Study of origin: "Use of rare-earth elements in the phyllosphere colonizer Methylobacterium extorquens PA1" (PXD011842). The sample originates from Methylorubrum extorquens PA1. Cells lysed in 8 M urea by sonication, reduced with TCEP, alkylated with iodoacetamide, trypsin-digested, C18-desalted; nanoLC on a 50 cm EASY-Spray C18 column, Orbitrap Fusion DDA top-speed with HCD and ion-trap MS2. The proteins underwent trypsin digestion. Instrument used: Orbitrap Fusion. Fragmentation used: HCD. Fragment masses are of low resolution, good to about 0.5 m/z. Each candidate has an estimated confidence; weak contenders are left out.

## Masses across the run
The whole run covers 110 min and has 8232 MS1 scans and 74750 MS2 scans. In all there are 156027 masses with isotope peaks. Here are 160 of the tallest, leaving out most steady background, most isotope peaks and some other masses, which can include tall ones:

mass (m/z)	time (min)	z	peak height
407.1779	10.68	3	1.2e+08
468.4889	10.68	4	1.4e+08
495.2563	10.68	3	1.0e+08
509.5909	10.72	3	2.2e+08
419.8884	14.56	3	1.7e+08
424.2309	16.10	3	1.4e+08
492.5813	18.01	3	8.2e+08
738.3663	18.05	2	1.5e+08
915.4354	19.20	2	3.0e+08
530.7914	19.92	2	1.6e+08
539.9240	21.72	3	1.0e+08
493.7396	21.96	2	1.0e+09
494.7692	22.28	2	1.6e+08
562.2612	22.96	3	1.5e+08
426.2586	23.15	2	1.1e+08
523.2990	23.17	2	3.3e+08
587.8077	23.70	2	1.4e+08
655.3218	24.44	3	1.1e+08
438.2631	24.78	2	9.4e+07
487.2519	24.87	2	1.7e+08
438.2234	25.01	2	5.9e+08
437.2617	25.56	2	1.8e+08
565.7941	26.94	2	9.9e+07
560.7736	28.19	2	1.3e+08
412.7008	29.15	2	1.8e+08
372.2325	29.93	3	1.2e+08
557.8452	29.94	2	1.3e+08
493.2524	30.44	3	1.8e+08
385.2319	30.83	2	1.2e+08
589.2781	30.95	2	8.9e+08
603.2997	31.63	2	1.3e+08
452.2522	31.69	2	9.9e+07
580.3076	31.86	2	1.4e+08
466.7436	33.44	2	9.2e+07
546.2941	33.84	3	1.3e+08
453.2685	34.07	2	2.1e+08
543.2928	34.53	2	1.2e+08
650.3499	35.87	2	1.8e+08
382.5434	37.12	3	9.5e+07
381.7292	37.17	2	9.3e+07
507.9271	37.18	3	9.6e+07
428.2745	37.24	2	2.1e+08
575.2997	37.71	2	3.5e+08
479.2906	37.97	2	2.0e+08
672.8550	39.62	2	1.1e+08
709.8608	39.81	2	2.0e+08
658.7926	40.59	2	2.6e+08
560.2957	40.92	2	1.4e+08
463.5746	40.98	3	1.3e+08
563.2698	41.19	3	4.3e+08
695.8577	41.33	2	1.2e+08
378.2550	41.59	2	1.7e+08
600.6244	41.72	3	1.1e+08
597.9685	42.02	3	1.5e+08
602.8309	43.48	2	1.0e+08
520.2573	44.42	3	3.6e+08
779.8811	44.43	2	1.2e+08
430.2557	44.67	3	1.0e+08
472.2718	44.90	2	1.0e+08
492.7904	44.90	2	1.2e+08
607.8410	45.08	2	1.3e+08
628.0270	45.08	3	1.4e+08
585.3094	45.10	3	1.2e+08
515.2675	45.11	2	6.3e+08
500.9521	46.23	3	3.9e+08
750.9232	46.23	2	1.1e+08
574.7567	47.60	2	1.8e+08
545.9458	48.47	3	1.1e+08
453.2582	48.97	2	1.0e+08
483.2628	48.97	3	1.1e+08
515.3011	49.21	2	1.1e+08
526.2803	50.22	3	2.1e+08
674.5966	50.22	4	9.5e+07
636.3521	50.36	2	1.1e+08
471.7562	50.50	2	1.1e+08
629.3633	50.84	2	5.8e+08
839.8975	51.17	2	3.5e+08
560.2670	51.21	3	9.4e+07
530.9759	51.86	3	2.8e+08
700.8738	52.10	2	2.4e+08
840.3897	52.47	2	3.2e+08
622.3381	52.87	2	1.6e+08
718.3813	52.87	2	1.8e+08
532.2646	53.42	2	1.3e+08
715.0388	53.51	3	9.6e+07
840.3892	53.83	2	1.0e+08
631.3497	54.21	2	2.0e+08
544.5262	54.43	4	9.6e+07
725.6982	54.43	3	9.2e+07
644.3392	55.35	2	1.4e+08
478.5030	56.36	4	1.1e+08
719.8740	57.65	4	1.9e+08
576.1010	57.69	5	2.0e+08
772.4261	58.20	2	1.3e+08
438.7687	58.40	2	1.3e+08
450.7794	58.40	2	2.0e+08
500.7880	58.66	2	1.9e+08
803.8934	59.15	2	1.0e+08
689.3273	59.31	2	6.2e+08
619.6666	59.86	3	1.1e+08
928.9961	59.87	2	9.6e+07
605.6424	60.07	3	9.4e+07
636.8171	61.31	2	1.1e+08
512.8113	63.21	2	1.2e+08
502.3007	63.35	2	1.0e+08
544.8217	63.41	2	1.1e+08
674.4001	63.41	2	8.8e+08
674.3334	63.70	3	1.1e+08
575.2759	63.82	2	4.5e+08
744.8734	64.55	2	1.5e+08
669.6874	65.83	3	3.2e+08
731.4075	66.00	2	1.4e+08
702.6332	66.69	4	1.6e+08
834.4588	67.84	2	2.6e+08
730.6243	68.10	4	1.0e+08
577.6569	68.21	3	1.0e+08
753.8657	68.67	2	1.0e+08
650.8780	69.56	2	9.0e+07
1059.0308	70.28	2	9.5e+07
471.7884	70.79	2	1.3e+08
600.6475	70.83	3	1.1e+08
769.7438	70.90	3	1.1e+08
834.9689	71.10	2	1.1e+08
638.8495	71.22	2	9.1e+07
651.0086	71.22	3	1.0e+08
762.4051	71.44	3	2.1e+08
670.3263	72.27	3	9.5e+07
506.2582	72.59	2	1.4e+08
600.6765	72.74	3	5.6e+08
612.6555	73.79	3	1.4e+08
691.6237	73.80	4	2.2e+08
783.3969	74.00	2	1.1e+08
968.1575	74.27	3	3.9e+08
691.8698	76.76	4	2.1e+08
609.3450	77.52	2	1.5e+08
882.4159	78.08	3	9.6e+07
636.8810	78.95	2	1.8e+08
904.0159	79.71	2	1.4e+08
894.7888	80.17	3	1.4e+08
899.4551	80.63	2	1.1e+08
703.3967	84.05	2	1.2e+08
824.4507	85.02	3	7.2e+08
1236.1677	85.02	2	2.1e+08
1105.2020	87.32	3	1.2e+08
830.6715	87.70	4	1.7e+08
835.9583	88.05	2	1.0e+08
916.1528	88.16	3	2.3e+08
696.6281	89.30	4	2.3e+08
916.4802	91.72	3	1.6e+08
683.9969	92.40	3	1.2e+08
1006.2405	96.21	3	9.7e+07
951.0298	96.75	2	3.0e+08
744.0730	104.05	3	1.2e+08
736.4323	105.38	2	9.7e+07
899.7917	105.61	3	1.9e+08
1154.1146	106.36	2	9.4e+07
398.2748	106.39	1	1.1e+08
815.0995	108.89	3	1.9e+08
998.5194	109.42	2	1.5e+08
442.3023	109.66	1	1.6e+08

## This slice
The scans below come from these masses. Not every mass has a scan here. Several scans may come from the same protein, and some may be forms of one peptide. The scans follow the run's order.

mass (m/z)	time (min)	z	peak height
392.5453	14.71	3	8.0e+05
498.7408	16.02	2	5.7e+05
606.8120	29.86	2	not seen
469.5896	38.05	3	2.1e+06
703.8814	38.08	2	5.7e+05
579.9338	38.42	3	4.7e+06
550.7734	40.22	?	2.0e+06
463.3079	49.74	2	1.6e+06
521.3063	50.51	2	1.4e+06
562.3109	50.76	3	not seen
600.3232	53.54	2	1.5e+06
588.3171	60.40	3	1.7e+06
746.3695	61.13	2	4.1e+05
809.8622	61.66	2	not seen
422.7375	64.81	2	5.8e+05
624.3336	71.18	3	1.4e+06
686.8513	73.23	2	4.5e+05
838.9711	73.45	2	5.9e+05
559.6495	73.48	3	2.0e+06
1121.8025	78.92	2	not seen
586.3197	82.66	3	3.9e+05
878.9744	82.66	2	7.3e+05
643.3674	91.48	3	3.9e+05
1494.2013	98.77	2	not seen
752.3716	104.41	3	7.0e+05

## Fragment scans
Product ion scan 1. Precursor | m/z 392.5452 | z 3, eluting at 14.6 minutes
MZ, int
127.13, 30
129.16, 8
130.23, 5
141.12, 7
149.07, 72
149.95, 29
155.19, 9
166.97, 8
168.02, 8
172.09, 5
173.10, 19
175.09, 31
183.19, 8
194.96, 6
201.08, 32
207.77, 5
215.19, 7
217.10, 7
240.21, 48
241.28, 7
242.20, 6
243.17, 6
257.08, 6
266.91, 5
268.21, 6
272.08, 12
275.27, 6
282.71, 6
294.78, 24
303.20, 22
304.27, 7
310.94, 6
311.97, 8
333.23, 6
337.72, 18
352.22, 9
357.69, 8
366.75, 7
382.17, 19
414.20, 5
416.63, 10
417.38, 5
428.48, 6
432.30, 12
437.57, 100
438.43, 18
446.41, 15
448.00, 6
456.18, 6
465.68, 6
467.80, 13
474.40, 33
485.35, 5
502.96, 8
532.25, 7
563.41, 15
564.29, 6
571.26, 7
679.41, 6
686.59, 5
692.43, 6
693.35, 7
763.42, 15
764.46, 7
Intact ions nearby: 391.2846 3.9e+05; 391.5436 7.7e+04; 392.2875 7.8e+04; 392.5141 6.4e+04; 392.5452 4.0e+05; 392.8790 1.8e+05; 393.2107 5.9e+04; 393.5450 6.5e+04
Identified fragments: -
What it could be: unidentified

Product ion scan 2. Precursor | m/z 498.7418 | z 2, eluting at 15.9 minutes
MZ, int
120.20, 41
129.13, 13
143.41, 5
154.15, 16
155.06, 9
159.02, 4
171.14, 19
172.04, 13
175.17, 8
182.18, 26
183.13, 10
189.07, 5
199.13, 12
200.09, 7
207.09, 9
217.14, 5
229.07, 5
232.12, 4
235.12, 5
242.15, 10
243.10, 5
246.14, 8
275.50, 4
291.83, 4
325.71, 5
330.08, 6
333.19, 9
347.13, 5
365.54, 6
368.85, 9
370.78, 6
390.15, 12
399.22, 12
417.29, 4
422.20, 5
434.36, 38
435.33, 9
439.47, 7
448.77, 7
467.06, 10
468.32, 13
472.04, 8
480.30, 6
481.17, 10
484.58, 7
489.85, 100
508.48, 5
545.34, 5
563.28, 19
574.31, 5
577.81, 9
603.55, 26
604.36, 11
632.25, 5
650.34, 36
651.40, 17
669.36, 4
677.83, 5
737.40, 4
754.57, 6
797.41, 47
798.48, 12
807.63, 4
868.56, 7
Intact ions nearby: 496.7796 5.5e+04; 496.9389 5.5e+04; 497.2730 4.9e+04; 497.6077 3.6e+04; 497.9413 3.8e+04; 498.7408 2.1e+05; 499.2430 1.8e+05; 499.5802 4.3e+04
Identified fragments: prec-H2O 2+ = 489.85, y7 = 797.41, immonium F = 120.20, y4 = 434.36, y6 = 650.34, b2-H2O = 182.18, y5 or b5 = 563.28, y6 iso1 = 651.40, y7 2+ = 399.22, y7 iso1 = 798.48, y4 iso1 = 435.33, y3 = 333.19, y2 = 246.14, y1 = 175.17, y8 = 868.56, b2 = 200.09, b3-NH3 = 330.08, b3 = 347.13, y6-H2O = 632.25, y2-NH3 = 229.07, y6 2+ = 325.71
What it could be:
  QAFSETSAR (confident)

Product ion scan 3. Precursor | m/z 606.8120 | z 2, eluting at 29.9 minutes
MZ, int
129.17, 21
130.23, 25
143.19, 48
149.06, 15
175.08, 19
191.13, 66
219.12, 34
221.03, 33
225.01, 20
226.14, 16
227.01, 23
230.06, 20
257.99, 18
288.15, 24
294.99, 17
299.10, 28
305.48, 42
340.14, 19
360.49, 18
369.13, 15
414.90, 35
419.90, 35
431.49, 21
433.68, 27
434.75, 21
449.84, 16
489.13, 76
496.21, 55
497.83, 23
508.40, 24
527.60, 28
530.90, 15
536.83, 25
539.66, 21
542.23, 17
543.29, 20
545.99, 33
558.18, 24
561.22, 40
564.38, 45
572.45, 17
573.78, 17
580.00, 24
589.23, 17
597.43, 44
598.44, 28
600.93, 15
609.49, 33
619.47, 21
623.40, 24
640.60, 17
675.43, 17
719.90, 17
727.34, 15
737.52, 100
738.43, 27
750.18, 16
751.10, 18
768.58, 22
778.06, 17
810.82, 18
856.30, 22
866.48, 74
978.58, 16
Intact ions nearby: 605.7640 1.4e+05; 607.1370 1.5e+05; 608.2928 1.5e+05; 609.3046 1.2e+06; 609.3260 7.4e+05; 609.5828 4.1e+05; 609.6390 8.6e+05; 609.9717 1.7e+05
Identified fragments: y7 = 737.52, y8 = 866.48, a2 = 191.13, y4 = 496.21, y5 2+ = 305.48, b2 = 219.12, y5 = 609.49, y7 iso1 = 738.43, y2 = 288.15, y9 2+ = 497.83, y1 = 175.08
What it could be:
  SMQEGAIAHLR (confident)

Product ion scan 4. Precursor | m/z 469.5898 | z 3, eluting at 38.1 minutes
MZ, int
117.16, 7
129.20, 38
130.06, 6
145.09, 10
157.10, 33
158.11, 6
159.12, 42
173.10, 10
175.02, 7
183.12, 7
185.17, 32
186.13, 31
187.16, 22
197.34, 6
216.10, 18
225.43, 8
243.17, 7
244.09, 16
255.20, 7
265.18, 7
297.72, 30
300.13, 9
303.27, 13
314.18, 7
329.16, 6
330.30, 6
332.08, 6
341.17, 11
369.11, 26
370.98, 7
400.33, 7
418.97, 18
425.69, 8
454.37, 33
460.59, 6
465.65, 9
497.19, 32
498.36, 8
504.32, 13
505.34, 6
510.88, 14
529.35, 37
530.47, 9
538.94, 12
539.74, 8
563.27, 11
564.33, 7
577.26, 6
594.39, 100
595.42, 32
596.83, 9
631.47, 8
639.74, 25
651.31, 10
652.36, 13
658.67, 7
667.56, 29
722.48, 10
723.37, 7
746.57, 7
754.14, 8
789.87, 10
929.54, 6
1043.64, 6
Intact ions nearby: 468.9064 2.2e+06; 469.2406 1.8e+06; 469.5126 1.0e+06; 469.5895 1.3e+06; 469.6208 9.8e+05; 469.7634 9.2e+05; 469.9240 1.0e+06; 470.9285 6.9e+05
Identified fragments: y6 = 594.39, immonium W = 159.12, y1-H2O = 157.10, y10 2+ = 454.37, y5 = 497.19, y6 iso1 = 595.42, y6 2+ = 297.72, b3-H2O = 369.11, y13 2+ = 639.74, y9 2+ = 418.97, y11 2+ = 510.88, y10 3+ = 303.27, b10 2+ = 504.32, y11 3+ = 341.17, a2 = 173.10, y7 = 722.48, y5 iso1 = 498.36, y1 = 175.02, b2-H2O = 183.12, y4 = 400.33, y6-NH3 = 577.26, y3 = 329.16
What it could be:
  EAWLAGGKPPAPGR (confident)

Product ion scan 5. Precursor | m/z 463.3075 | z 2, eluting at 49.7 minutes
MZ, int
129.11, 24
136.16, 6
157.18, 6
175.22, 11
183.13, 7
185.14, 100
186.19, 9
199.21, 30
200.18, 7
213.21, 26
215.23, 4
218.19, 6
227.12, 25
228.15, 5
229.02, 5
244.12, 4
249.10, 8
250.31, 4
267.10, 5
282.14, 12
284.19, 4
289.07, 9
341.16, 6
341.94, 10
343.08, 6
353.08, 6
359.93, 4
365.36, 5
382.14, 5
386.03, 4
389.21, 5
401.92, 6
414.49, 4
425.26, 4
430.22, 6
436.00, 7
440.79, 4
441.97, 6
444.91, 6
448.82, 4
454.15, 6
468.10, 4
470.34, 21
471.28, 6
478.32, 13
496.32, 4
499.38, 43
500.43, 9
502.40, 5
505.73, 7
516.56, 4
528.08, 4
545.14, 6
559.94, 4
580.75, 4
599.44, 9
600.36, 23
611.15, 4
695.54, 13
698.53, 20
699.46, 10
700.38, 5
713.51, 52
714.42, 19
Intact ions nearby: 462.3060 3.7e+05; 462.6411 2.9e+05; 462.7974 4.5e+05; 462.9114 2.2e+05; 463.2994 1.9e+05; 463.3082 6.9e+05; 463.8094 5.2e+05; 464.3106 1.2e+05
Identified fragments: a2 = 185.14, y7 = 713.51, y5 = 499.38, b2 = 213.21, y1-H2O = 129.11, y6 = 600.36, y7 iso1 = 714.42, y7-H2O = 695.54, y5 iso1 = 500.43, y2 = 218.19
What it could be:
  VILTPLAAK (confident)

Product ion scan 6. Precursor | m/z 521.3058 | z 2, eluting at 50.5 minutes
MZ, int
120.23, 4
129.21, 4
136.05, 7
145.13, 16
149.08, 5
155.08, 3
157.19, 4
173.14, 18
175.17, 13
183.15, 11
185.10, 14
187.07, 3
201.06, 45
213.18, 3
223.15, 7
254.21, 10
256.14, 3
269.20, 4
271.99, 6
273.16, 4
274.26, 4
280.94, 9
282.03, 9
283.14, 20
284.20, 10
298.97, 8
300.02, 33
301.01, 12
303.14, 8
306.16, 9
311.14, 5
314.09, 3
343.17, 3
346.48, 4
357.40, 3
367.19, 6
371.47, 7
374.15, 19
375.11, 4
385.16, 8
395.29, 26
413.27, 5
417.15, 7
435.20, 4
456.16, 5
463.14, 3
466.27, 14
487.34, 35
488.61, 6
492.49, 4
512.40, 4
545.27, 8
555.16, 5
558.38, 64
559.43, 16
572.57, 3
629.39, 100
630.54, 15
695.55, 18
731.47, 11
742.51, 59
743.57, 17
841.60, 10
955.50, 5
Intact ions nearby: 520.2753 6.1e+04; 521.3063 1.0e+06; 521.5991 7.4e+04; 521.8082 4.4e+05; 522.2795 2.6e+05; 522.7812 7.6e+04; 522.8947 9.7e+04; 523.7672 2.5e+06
Identified fragments: y6 = 629.39, y5 = 558.38, y7 = 742.51, b2 = 201.06, y4 = 487.34, b3 = 300.02, b4-H2O = 395.29, b3-NH3 = 283.14, y3 = 374.15, a2 = 173.14, y7 iso1 = 743.57, y5 iso1 = 559.43, y6 iso1 = 630.54, b5-H2O = 466.27, y1 = 175.17, b2-H2O = 183.15, y8 = 841.60, y2 = 303.14, b4 = 413.27, y3 iso1 = 375.11, prec-H2O 2+ = 512.40, y1-H2O = 157.19
What it could be:
  EAVLAAIAQR (confident)

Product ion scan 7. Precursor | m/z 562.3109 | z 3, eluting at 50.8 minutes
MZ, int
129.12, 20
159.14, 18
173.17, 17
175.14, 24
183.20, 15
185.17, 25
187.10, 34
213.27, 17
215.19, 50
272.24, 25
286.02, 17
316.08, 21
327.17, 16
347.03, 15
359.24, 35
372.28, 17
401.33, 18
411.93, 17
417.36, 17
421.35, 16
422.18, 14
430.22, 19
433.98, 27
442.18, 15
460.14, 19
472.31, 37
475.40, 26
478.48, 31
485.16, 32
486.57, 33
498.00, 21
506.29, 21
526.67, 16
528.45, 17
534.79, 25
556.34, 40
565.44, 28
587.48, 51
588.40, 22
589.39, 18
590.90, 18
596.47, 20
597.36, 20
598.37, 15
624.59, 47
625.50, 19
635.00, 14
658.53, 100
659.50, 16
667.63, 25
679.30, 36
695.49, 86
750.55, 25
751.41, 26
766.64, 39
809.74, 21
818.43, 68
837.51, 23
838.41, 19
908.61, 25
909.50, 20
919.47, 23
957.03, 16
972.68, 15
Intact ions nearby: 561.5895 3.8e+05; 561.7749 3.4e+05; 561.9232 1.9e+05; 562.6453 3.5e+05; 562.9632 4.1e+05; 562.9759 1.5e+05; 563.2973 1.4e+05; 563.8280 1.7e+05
Identified fragments: y6 = 658.53, b7 = 695.49, y7 = 818.43, y5 = 587.48, b6 = 624.59, prec-H2O 3+ = 556.34, b8 = 766.64, y4 = 472.31, y3 = 359.24, y1 = 175.14, y8 = 919.47, y5 iso1 = 588.40, b6 iso1 = 625.50, y6 iso1 = 659.50
What it could be:
  GRPITVAATC[+57.0215]ADILAR (confident)

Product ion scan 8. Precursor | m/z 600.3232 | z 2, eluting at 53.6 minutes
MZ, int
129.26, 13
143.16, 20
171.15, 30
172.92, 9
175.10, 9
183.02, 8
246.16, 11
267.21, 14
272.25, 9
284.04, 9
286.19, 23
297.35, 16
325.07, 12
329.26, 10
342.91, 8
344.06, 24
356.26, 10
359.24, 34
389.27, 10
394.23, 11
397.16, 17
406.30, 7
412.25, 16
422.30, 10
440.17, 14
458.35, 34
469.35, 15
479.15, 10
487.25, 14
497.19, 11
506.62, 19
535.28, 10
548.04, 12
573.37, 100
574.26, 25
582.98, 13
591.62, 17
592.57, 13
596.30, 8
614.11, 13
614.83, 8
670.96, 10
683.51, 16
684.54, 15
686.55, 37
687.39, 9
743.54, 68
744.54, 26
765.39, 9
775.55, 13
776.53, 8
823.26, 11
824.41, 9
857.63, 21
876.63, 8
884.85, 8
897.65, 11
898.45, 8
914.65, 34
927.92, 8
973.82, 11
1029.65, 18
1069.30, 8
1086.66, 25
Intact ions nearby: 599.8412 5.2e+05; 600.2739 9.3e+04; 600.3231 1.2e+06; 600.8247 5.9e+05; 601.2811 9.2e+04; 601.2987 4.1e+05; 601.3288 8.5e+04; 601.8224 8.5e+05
Identified fragments: y5 = 573.37, y7 = 743.54, y6 = 686.55, y3 = 359.24, y9 = 914.65, y4 = 458.35, b2 = 171.15, y7 iso1 = 744.54, y11 = 1086.66, y5 iso1 = 574.26, y6 2+ = 344.06, b3 = 286.19, y8 = 857.63, a2 = 143.16, y10 = 1029.65, prec-H2O 2+ = 591.62, b5-NH3 = 440.17, y2 = 246.16, y6 iso1 = 687.39, y1 = 175.10
What it could be:
  LGDGNGLDVIAR (confident)

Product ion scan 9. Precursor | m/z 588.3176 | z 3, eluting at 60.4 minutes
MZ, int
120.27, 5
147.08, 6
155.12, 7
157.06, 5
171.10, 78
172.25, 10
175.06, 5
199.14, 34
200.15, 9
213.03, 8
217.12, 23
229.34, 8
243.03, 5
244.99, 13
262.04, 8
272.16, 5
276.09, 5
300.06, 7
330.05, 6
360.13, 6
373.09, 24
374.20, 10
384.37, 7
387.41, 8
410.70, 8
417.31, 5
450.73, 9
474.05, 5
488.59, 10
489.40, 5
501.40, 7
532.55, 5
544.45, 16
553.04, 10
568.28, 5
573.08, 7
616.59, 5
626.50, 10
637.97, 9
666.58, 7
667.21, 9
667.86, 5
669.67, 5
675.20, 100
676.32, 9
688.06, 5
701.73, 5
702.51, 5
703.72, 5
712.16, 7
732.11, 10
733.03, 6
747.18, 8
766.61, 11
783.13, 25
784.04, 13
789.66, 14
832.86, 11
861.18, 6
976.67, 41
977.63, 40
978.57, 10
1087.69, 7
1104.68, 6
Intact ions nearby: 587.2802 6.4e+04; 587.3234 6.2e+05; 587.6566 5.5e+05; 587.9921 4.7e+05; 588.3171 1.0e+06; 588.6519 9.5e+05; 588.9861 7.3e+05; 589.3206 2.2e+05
Identified fragments: y11 2+ = 675.20, a2 = 171.10, y8 = 976.67, b2 = 199.14, y13 2+ = 783.13, y6 = 766.61, y14 2+ = 832.86, y10 2+ = 626.50, y9 2+ = 553.04, y11 3+ = 450.73, y9-NH3 = 1087.69, y9 = 1104.68, y1 = 147.08, immonium F = 120.27, b11 2+ = 616.59, y4 = 532.55
What it could be:
  VVTDPFQPLSFKQEK (confident)

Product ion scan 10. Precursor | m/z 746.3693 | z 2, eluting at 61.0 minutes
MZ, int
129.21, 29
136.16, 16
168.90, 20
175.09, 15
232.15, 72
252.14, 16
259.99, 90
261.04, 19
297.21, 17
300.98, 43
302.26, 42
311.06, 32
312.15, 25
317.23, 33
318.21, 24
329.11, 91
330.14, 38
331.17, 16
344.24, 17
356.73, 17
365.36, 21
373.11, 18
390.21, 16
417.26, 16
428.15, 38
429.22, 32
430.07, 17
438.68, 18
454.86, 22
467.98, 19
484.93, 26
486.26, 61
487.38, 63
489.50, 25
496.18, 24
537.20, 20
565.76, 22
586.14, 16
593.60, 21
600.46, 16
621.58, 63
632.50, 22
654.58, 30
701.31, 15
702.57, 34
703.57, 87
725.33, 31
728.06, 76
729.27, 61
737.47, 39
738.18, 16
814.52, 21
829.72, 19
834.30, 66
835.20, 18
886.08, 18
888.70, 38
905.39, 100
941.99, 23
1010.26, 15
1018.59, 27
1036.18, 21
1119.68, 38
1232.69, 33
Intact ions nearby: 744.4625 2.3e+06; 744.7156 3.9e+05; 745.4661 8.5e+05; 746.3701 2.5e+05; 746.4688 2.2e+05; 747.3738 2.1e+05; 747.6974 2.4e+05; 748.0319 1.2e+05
Identified fragments: y9 = 905.39, b2 = 259.99, y7 = 703.57, y2 or a2 = 232.15, y8 = 834.30, prec-H2O 2+ = 737.47, y11 = 1119.68, y12 = 1232.69, y10 = 1018.59, b3 = 373.11, y8 iso1 = 835.20, prec-NH3 2+ = 738.18, y1 = 175.09
What it could be:
  C[+57.0215]VLTLAMETGPSGR (confident)

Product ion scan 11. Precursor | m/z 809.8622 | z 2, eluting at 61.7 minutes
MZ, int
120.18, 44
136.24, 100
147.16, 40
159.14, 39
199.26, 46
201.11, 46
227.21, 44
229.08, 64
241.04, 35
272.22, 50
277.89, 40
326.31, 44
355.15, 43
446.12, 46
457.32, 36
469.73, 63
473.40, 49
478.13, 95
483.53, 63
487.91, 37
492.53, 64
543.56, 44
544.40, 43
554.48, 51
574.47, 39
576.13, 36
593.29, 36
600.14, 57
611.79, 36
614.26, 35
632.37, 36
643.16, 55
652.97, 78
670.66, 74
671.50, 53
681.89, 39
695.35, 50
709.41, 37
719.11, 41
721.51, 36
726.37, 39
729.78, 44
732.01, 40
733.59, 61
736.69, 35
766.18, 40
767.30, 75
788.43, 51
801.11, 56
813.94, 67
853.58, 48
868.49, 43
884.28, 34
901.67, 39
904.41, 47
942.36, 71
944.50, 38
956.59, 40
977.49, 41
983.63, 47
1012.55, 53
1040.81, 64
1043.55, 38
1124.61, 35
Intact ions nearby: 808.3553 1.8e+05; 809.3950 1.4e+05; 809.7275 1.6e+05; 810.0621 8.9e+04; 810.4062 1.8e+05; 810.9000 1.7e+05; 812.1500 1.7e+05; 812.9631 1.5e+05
Identified fragments: b2 = 229.08, prec-H2O 2+ = 801.11, a2 = 201.11, immonium F = 120.18, y3 = 326.31, y2 = 227.21, y9 = 977.49, y5 = 574.47, b4 = 457.32
What it could be:
  LDVENADGAC[+57.0215]FTVHA (confident)

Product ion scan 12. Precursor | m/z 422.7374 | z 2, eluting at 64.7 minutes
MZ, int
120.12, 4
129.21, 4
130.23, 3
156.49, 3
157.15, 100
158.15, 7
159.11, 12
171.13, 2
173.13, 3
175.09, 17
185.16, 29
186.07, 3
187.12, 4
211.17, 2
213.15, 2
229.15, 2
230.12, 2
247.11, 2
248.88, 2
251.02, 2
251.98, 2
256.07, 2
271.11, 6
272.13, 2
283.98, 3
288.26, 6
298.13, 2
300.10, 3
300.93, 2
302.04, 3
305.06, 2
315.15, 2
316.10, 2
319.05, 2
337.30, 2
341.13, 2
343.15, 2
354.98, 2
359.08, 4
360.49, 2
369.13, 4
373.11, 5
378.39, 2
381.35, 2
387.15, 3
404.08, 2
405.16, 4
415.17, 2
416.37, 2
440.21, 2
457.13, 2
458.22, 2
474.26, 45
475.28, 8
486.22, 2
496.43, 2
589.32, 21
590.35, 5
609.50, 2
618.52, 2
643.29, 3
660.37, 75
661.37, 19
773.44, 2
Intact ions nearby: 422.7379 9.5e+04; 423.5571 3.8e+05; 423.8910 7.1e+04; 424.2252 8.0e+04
Identified fragments: a2 or y1-H2O = 157.15, y5 = 660.37, y3 = 474.26, b2 = 185.16, y4 = 589.32, y5 iso1 = 661.37, y1 = 175.09, immonium W = 159.11, y3 iso1 = 475.28, y2 = 288.26, y4 iso1 = 590.35, y5-NH3 = 643.29
What it could be:
  ALADWLR (confident)

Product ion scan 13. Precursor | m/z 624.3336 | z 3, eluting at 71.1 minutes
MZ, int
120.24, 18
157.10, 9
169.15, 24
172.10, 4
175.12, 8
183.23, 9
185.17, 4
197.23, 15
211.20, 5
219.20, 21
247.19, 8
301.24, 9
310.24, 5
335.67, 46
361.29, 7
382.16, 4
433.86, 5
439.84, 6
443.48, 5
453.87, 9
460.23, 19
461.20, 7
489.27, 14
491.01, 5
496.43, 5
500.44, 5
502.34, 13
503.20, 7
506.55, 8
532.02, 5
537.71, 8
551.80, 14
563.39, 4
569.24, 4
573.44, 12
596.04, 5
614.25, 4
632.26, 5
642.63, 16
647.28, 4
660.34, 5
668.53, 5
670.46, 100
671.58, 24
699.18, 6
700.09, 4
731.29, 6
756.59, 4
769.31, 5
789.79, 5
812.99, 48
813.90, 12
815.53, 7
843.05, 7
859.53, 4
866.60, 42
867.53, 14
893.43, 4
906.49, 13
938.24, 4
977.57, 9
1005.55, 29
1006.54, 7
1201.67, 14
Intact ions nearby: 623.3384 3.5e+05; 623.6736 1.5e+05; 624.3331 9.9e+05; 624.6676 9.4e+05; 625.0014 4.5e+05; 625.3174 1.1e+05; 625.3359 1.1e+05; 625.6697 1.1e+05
Identified fragments: y6 = 670.46, y14 2+ = 812.99, y6 2+ = 335.67, y8 = 866.60, b8 = 1005.55, y6 iso1 = 671.58, a2 = 219.20, y4 = 460.23, immonium F = 120.24, b9 2+ = 551.80, y8 iso1 = 867.53, b10 = 1201.67, b7 = 906.49, y5 = 573.44, a8 = 977.57, y1-H2O = 157.10, b7 2+ = 453.87, y1 = 175.12, b2 = 247.19, y4 iso1 = 461.20, y3 = 361.29, b8 iso1 = 1006.54, y12 2+ = 699.18, y8 2+ = 433.86, y10 2+ = 563.39
What it could be:
  FVIDRDC[+57.0215]VPVPLVADR (confident)

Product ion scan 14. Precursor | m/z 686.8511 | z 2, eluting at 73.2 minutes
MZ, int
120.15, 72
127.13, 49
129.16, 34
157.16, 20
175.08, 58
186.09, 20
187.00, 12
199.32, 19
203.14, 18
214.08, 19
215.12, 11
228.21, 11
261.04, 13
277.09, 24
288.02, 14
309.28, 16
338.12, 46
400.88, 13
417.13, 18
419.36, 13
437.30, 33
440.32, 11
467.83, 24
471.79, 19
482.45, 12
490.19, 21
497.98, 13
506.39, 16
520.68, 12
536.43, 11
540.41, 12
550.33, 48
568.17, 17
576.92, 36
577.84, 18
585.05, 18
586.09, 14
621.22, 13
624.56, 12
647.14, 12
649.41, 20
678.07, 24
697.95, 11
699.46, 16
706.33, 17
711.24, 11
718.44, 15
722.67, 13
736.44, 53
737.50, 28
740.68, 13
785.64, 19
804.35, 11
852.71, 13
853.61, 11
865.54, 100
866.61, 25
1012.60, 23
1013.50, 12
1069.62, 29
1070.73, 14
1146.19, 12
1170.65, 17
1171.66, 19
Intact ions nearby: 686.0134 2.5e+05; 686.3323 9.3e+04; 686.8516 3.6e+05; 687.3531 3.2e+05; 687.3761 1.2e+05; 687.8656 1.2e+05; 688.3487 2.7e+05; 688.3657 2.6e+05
Identified fragments: y7 = 865.54, immonium F = 120.15, y1 or a2 = 175.08, y6 = 736.44, y4 = 550.33, y2 = 338.12, y10-H2O 2+ = 576.92, y3 = 437.30, y9 = 1069.62, y6 iso1 = 737.50, y7 iso1 = 866.61, prec-H2O 2+ = 678.07, y8 = 1012.60, b5-H2O = 490.19, y5 = 649.41, y1-H2O = 157.16, b2 = 203.14, y10 = 1170.65, b7-H2O = 706.33, y6-H2O = 718.44, y9 iso1 = 1070.73, y8 iso1 = 1013.50
What it could be:
  AMTGFESVLVYR (confident)

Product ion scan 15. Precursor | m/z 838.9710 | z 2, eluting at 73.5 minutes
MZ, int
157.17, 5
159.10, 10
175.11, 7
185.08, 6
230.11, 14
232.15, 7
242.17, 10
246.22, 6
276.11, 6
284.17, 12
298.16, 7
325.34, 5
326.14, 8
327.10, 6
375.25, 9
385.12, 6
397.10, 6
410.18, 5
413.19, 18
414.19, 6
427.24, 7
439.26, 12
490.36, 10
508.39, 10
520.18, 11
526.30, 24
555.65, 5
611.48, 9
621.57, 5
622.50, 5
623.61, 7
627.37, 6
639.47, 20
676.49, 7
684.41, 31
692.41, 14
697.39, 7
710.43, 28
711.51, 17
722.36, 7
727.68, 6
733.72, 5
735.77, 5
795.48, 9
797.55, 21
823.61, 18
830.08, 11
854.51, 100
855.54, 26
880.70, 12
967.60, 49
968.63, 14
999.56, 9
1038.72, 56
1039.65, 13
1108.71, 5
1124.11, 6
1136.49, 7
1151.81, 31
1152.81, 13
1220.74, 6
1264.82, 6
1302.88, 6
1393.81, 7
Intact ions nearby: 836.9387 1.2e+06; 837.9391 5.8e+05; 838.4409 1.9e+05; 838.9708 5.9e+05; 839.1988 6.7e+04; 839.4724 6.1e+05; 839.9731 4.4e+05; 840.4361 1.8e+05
Identified fragments: y8 = 854.51, y10 = 1038.72, y9 = 967.60, y6 = 684.41, y11 = 1151.81, b7 = 710.43, y8 iso1 = 855.54, b5 = 526.30, y7 = 797.55, b6 = 639.47, b4 = 413.19, b8 = 823.61, b7 iso1 = 711.51, y9 iso1 = 968.63, b7-H2O = 692.41, y11 iso1 = 1152.81, y10 iso1 = 1039.65, b9 = 880.70, b3 = 284.17, prec-H2O 2+ = 830.08, y10 2+ = 520.18, b5-H2O = 508.39, y4 = 490.36, a6 = 611.48, y3 = 375.25, y15 2+ or a8 = 795.48, y13 2+ = 697.39, y13 = 1393.81, y1 = 175.11, y12 = 1264.82, y2 = 276.11, y5 = 627.37, b4 iso1 = 414.19, b13 = 1302.88, b2 = 185.08, b6-H2O = 621.57
What it could be:
  SPVELLAIGIGHDVTR (confident)

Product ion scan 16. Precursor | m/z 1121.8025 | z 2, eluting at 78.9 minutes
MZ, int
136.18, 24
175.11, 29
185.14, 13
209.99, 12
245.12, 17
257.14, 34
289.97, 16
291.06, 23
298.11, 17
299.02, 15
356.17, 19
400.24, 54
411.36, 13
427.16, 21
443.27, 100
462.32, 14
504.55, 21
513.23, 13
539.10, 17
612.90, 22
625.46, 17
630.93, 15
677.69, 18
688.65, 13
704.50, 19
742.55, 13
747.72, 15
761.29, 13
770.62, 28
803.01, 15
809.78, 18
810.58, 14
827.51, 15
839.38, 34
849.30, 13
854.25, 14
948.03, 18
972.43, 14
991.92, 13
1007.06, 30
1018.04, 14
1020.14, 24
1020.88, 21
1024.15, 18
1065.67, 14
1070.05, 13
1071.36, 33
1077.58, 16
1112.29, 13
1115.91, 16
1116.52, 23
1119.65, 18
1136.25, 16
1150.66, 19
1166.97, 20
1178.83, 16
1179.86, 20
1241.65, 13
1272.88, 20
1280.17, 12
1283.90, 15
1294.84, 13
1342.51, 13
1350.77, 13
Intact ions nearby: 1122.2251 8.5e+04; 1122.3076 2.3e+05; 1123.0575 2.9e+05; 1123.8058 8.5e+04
Identified fragments: -
What it could be: unassigned

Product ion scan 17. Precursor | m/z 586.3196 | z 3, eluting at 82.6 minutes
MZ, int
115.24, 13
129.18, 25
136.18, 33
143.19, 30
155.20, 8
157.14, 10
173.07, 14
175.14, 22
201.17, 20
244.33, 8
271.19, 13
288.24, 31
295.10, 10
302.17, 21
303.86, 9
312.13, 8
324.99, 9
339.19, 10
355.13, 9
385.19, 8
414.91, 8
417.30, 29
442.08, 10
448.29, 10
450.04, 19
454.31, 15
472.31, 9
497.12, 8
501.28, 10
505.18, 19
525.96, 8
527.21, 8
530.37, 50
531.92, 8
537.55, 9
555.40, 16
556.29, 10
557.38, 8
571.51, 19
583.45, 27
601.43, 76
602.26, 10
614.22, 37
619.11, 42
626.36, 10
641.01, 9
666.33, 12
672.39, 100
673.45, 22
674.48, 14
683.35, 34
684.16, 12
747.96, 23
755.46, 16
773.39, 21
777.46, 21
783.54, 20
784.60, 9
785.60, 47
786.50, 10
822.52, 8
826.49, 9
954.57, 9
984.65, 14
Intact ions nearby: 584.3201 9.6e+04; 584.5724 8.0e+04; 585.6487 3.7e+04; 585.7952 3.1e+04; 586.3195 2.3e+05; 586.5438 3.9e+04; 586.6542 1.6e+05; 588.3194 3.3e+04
Identified fragments: y6 = 672.39, y5 = 601.43, y4 = 530.37, y7 = 785.60, b13 2+ = 614.22, y2 = 288.24, b2 = 143.19, y3 = 417.30, y6 iso1 = 673.45, y1 = 175.14, b8 = 773.39, b5-H2O = 454.31, y9 = 984.65, y2-NH3 = 271.19, y7 iso1 = 786.50, y5 iso1 = 602.26, y1-H2O = 157.14, b5 = 472.31
What it could be:
  AAESLTEAAQIAALEIR (confident)

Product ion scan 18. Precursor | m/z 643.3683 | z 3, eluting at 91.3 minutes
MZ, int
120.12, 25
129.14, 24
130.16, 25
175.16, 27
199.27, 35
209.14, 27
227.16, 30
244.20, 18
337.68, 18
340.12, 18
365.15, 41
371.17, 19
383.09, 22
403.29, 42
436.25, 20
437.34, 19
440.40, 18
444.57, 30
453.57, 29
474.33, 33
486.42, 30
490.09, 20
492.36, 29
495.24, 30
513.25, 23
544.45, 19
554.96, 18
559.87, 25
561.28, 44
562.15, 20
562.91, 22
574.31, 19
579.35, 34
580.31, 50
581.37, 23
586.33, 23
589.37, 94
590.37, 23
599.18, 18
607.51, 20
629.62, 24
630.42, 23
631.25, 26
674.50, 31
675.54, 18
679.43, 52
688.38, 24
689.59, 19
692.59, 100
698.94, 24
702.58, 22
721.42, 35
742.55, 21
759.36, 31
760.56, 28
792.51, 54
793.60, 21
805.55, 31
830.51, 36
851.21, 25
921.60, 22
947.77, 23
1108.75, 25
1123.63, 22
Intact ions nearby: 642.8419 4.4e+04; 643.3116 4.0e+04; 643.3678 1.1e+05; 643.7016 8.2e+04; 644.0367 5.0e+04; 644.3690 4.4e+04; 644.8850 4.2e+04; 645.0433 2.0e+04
Identified fragments: b7 = 692.59, y7 = 792.51, y6 = 679.43, y5 = 580.31, b8 2+ = 403.29, y3 = 365.15, b6 = 579.35, b5-H2O = 474.33, b8 = 805.55, b5 = 492.36, b2 = 209.14, b11-H2O 2+ = 559.87, immonium F = 120.12, y1-NH3 = 130.16, y1-H2O = 129.14, y5 iso1 = 581.37, y8 = 921.60, y10 = 1123.63, y7 iso1 = 793.60
What it could be:
  HAVALSLITTELVTNAFK (confident)

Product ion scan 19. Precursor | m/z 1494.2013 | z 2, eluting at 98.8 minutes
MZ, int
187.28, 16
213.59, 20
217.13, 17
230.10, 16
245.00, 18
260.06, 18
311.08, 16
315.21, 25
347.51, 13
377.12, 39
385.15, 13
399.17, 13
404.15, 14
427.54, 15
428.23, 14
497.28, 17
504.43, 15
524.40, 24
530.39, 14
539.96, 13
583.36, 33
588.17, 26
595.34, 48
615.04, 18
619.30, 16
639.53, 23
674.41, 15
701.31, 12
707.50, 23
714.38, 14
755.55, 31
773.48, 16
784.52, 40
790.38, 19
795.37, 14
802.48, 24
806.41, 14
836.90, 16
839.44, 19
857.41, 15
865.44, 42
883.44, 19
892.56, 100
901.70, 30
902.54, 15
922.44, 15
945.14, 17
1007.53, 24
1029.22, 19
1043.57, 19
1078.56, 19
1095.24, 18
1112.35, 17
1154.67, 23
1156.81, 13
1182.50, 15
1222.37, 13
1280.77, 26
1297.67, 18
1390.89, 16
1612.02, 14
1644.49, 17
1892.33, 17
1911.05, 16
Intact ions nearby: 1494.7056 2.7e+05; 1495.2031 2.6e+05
Identified fragments: y8 = 892.56, y5 = 595.34, y3 = 377.12, y12 = 1280.77, y9 = 1007.53, y4 = 524.40, b8-H2O = 802.48, y10 = 1078.56, b2 = 245.00, a2 = 217.13, y7 = 795.37, y15 = 1612.02, y15 2+ = 806.41, b7-H2O = 701.31
What it could be:
  MLTQSGTTVPGSDTAFLSDADPLSAFSDR (probable)

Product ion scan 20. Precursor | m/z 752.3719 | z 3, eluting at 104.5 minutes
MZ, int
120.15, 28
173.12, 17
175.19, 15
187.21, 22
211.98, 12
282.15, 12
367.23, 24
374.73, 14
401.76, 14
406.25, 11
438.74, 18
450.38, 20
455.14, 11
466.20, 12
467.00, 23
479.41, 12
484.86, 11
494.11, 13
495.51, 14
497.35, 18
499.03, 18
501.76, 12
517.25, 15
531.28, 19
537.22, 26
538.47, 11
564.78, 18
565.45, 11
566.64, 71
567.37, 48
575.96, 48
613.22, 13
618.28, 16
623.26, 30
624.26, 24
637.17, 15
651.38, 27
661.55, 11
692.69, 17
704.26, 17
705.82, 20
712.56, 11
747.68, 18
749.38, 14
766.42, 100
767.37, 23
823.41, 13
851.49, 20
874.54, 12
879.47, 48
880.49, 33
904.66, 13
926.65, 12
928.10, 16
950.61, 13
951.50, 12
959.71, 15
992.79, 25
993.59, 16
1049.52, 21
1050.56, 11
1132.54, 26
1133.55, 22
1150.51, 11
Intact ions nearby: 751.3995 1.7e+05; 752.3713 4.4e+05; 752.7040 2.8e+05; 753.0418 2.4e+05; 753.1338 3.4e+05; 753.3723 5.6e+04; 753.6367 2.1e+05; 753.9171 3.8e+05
Identified fragments: y7 = 766.42, y8 = 879.47, b10 2+ = 575.96, y8 iso1 = 880.49, b11-H2O 2+ = 623.26, immonium F = 120.15, y6 = 651.38, y5 = 537.22, y7 iso1 = 767.37, b9 = 1049.52, y4 = 450.38, b7 = 851.49, b5-NH3 = 618.28, y1 = 175.19, y7-NH3 = 749.38, b8 = 950.61, b4 = 479.41, b9 iso1 = 1050.56, b10 = 1150.51
What it could be:
  DTDFRDTVVTLLLDNSGSMR (confident)

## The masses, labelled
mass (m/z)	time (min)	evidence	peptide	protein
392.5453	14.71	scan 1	unassigned	-
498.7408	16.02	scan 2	QAFSETSAR	GAF domain-containing protein (A0AAX3WCP7)
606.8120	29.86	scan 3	SMQEGAIAHLR	Uncharacterized protein (A0A1S1P6P4)
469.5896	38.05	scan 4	EAWLAGGKPPAPGR	cobT
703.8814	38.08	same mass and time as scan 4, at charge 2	EAWLAGGKPPAPGR	cobT
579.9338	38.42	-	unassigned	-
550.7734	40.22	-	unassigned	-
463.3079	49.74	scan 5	VILTPLAAK	DUF3467 domain-containing protein (A0A1S1P4G4)
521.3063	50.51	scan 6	EAVLAAIAQR	GAF domain-containing protein (A0AAX3WCP7)
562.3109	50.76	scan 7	GRPITVAATC[+57.0215]ADILAR	cobT
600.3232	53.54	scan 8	LGDGNGLDVIAR	regR
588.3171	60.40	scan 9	VVTDPFQPLSFKQEK	cobT
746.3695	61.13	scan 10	C[+57.0215]VLTLAMETGPSGR	AprI/Inh family metalloprotease inhibitor (A0AAX3WE25)
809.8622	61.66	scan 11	LDVENADGAC[+57.0215]FTVHA	GAF domain-containing protein (A0AAX3WCP7)
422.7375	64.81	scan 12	ALADWLR	GAF domain-containing protein (A0AAX3WCP7)
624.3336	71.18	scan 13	FVIDRDC[+57.0215]VPVPLVADR	GAF domain-containing protein (A0AAX3WCP7)
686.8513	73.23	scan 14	AMTGFESVLVYR	GAF domain-containing protein (A0AAX3WCP7)
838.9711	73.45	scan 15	SPVELLAIGIGHDVTR	cobT
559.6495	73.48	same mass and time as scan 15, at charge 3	SPVELLAIGIGHDVTR	cobT
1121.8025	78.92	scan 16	unassigned	-
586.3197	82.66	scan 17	AAESLTEAAQIAALEIR	GAF domain-containing protein (A0AAX3WCP7)
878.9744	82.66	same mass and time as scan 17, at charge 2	AAESLTEAAQIAALEIR	GAF domain-containing protein (A0AAX3WCP7)
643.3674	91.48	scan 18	HAVALSLITTELVTNAFK	GAF domain-containing protein (A0AAX3WCP7)
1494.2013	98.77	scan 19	MLTQSGTTVPGSDTAFLSDADPLSAFSDR	regR
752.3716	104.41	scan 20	DTDFRDTVVTLLLDNSGSMR	cobT

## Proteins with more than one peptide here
- Scans 2, 6, 11, 12, 13, 14, 17 and 18: 8 peptides of GAF domain-containing protein (KEC54_22925, A0AAX3WCP7, Methylorubrum extorquens). These scans cover residues 142-151, 294-322, 369-384, 535-541, 715-723, 780-797 and 861-875 of its 875 residues.
- Scans 4, 7, 9, 15 and 20: 5 peptides of Cobaltochelatase subunit CobT (cobT, A0AAX3WCK7, Methylorubrum extorquens). These scans cover residues 391-441, 467-480 and 575-590 of its 635 residues.
- Scans 8 and 19: 2 peptides of Two-component system response regulator (regR, A0A1S1NXV5, Methylorubrum extorquens). These scans cover residues 1-29 and 82-93 of its 200 residues.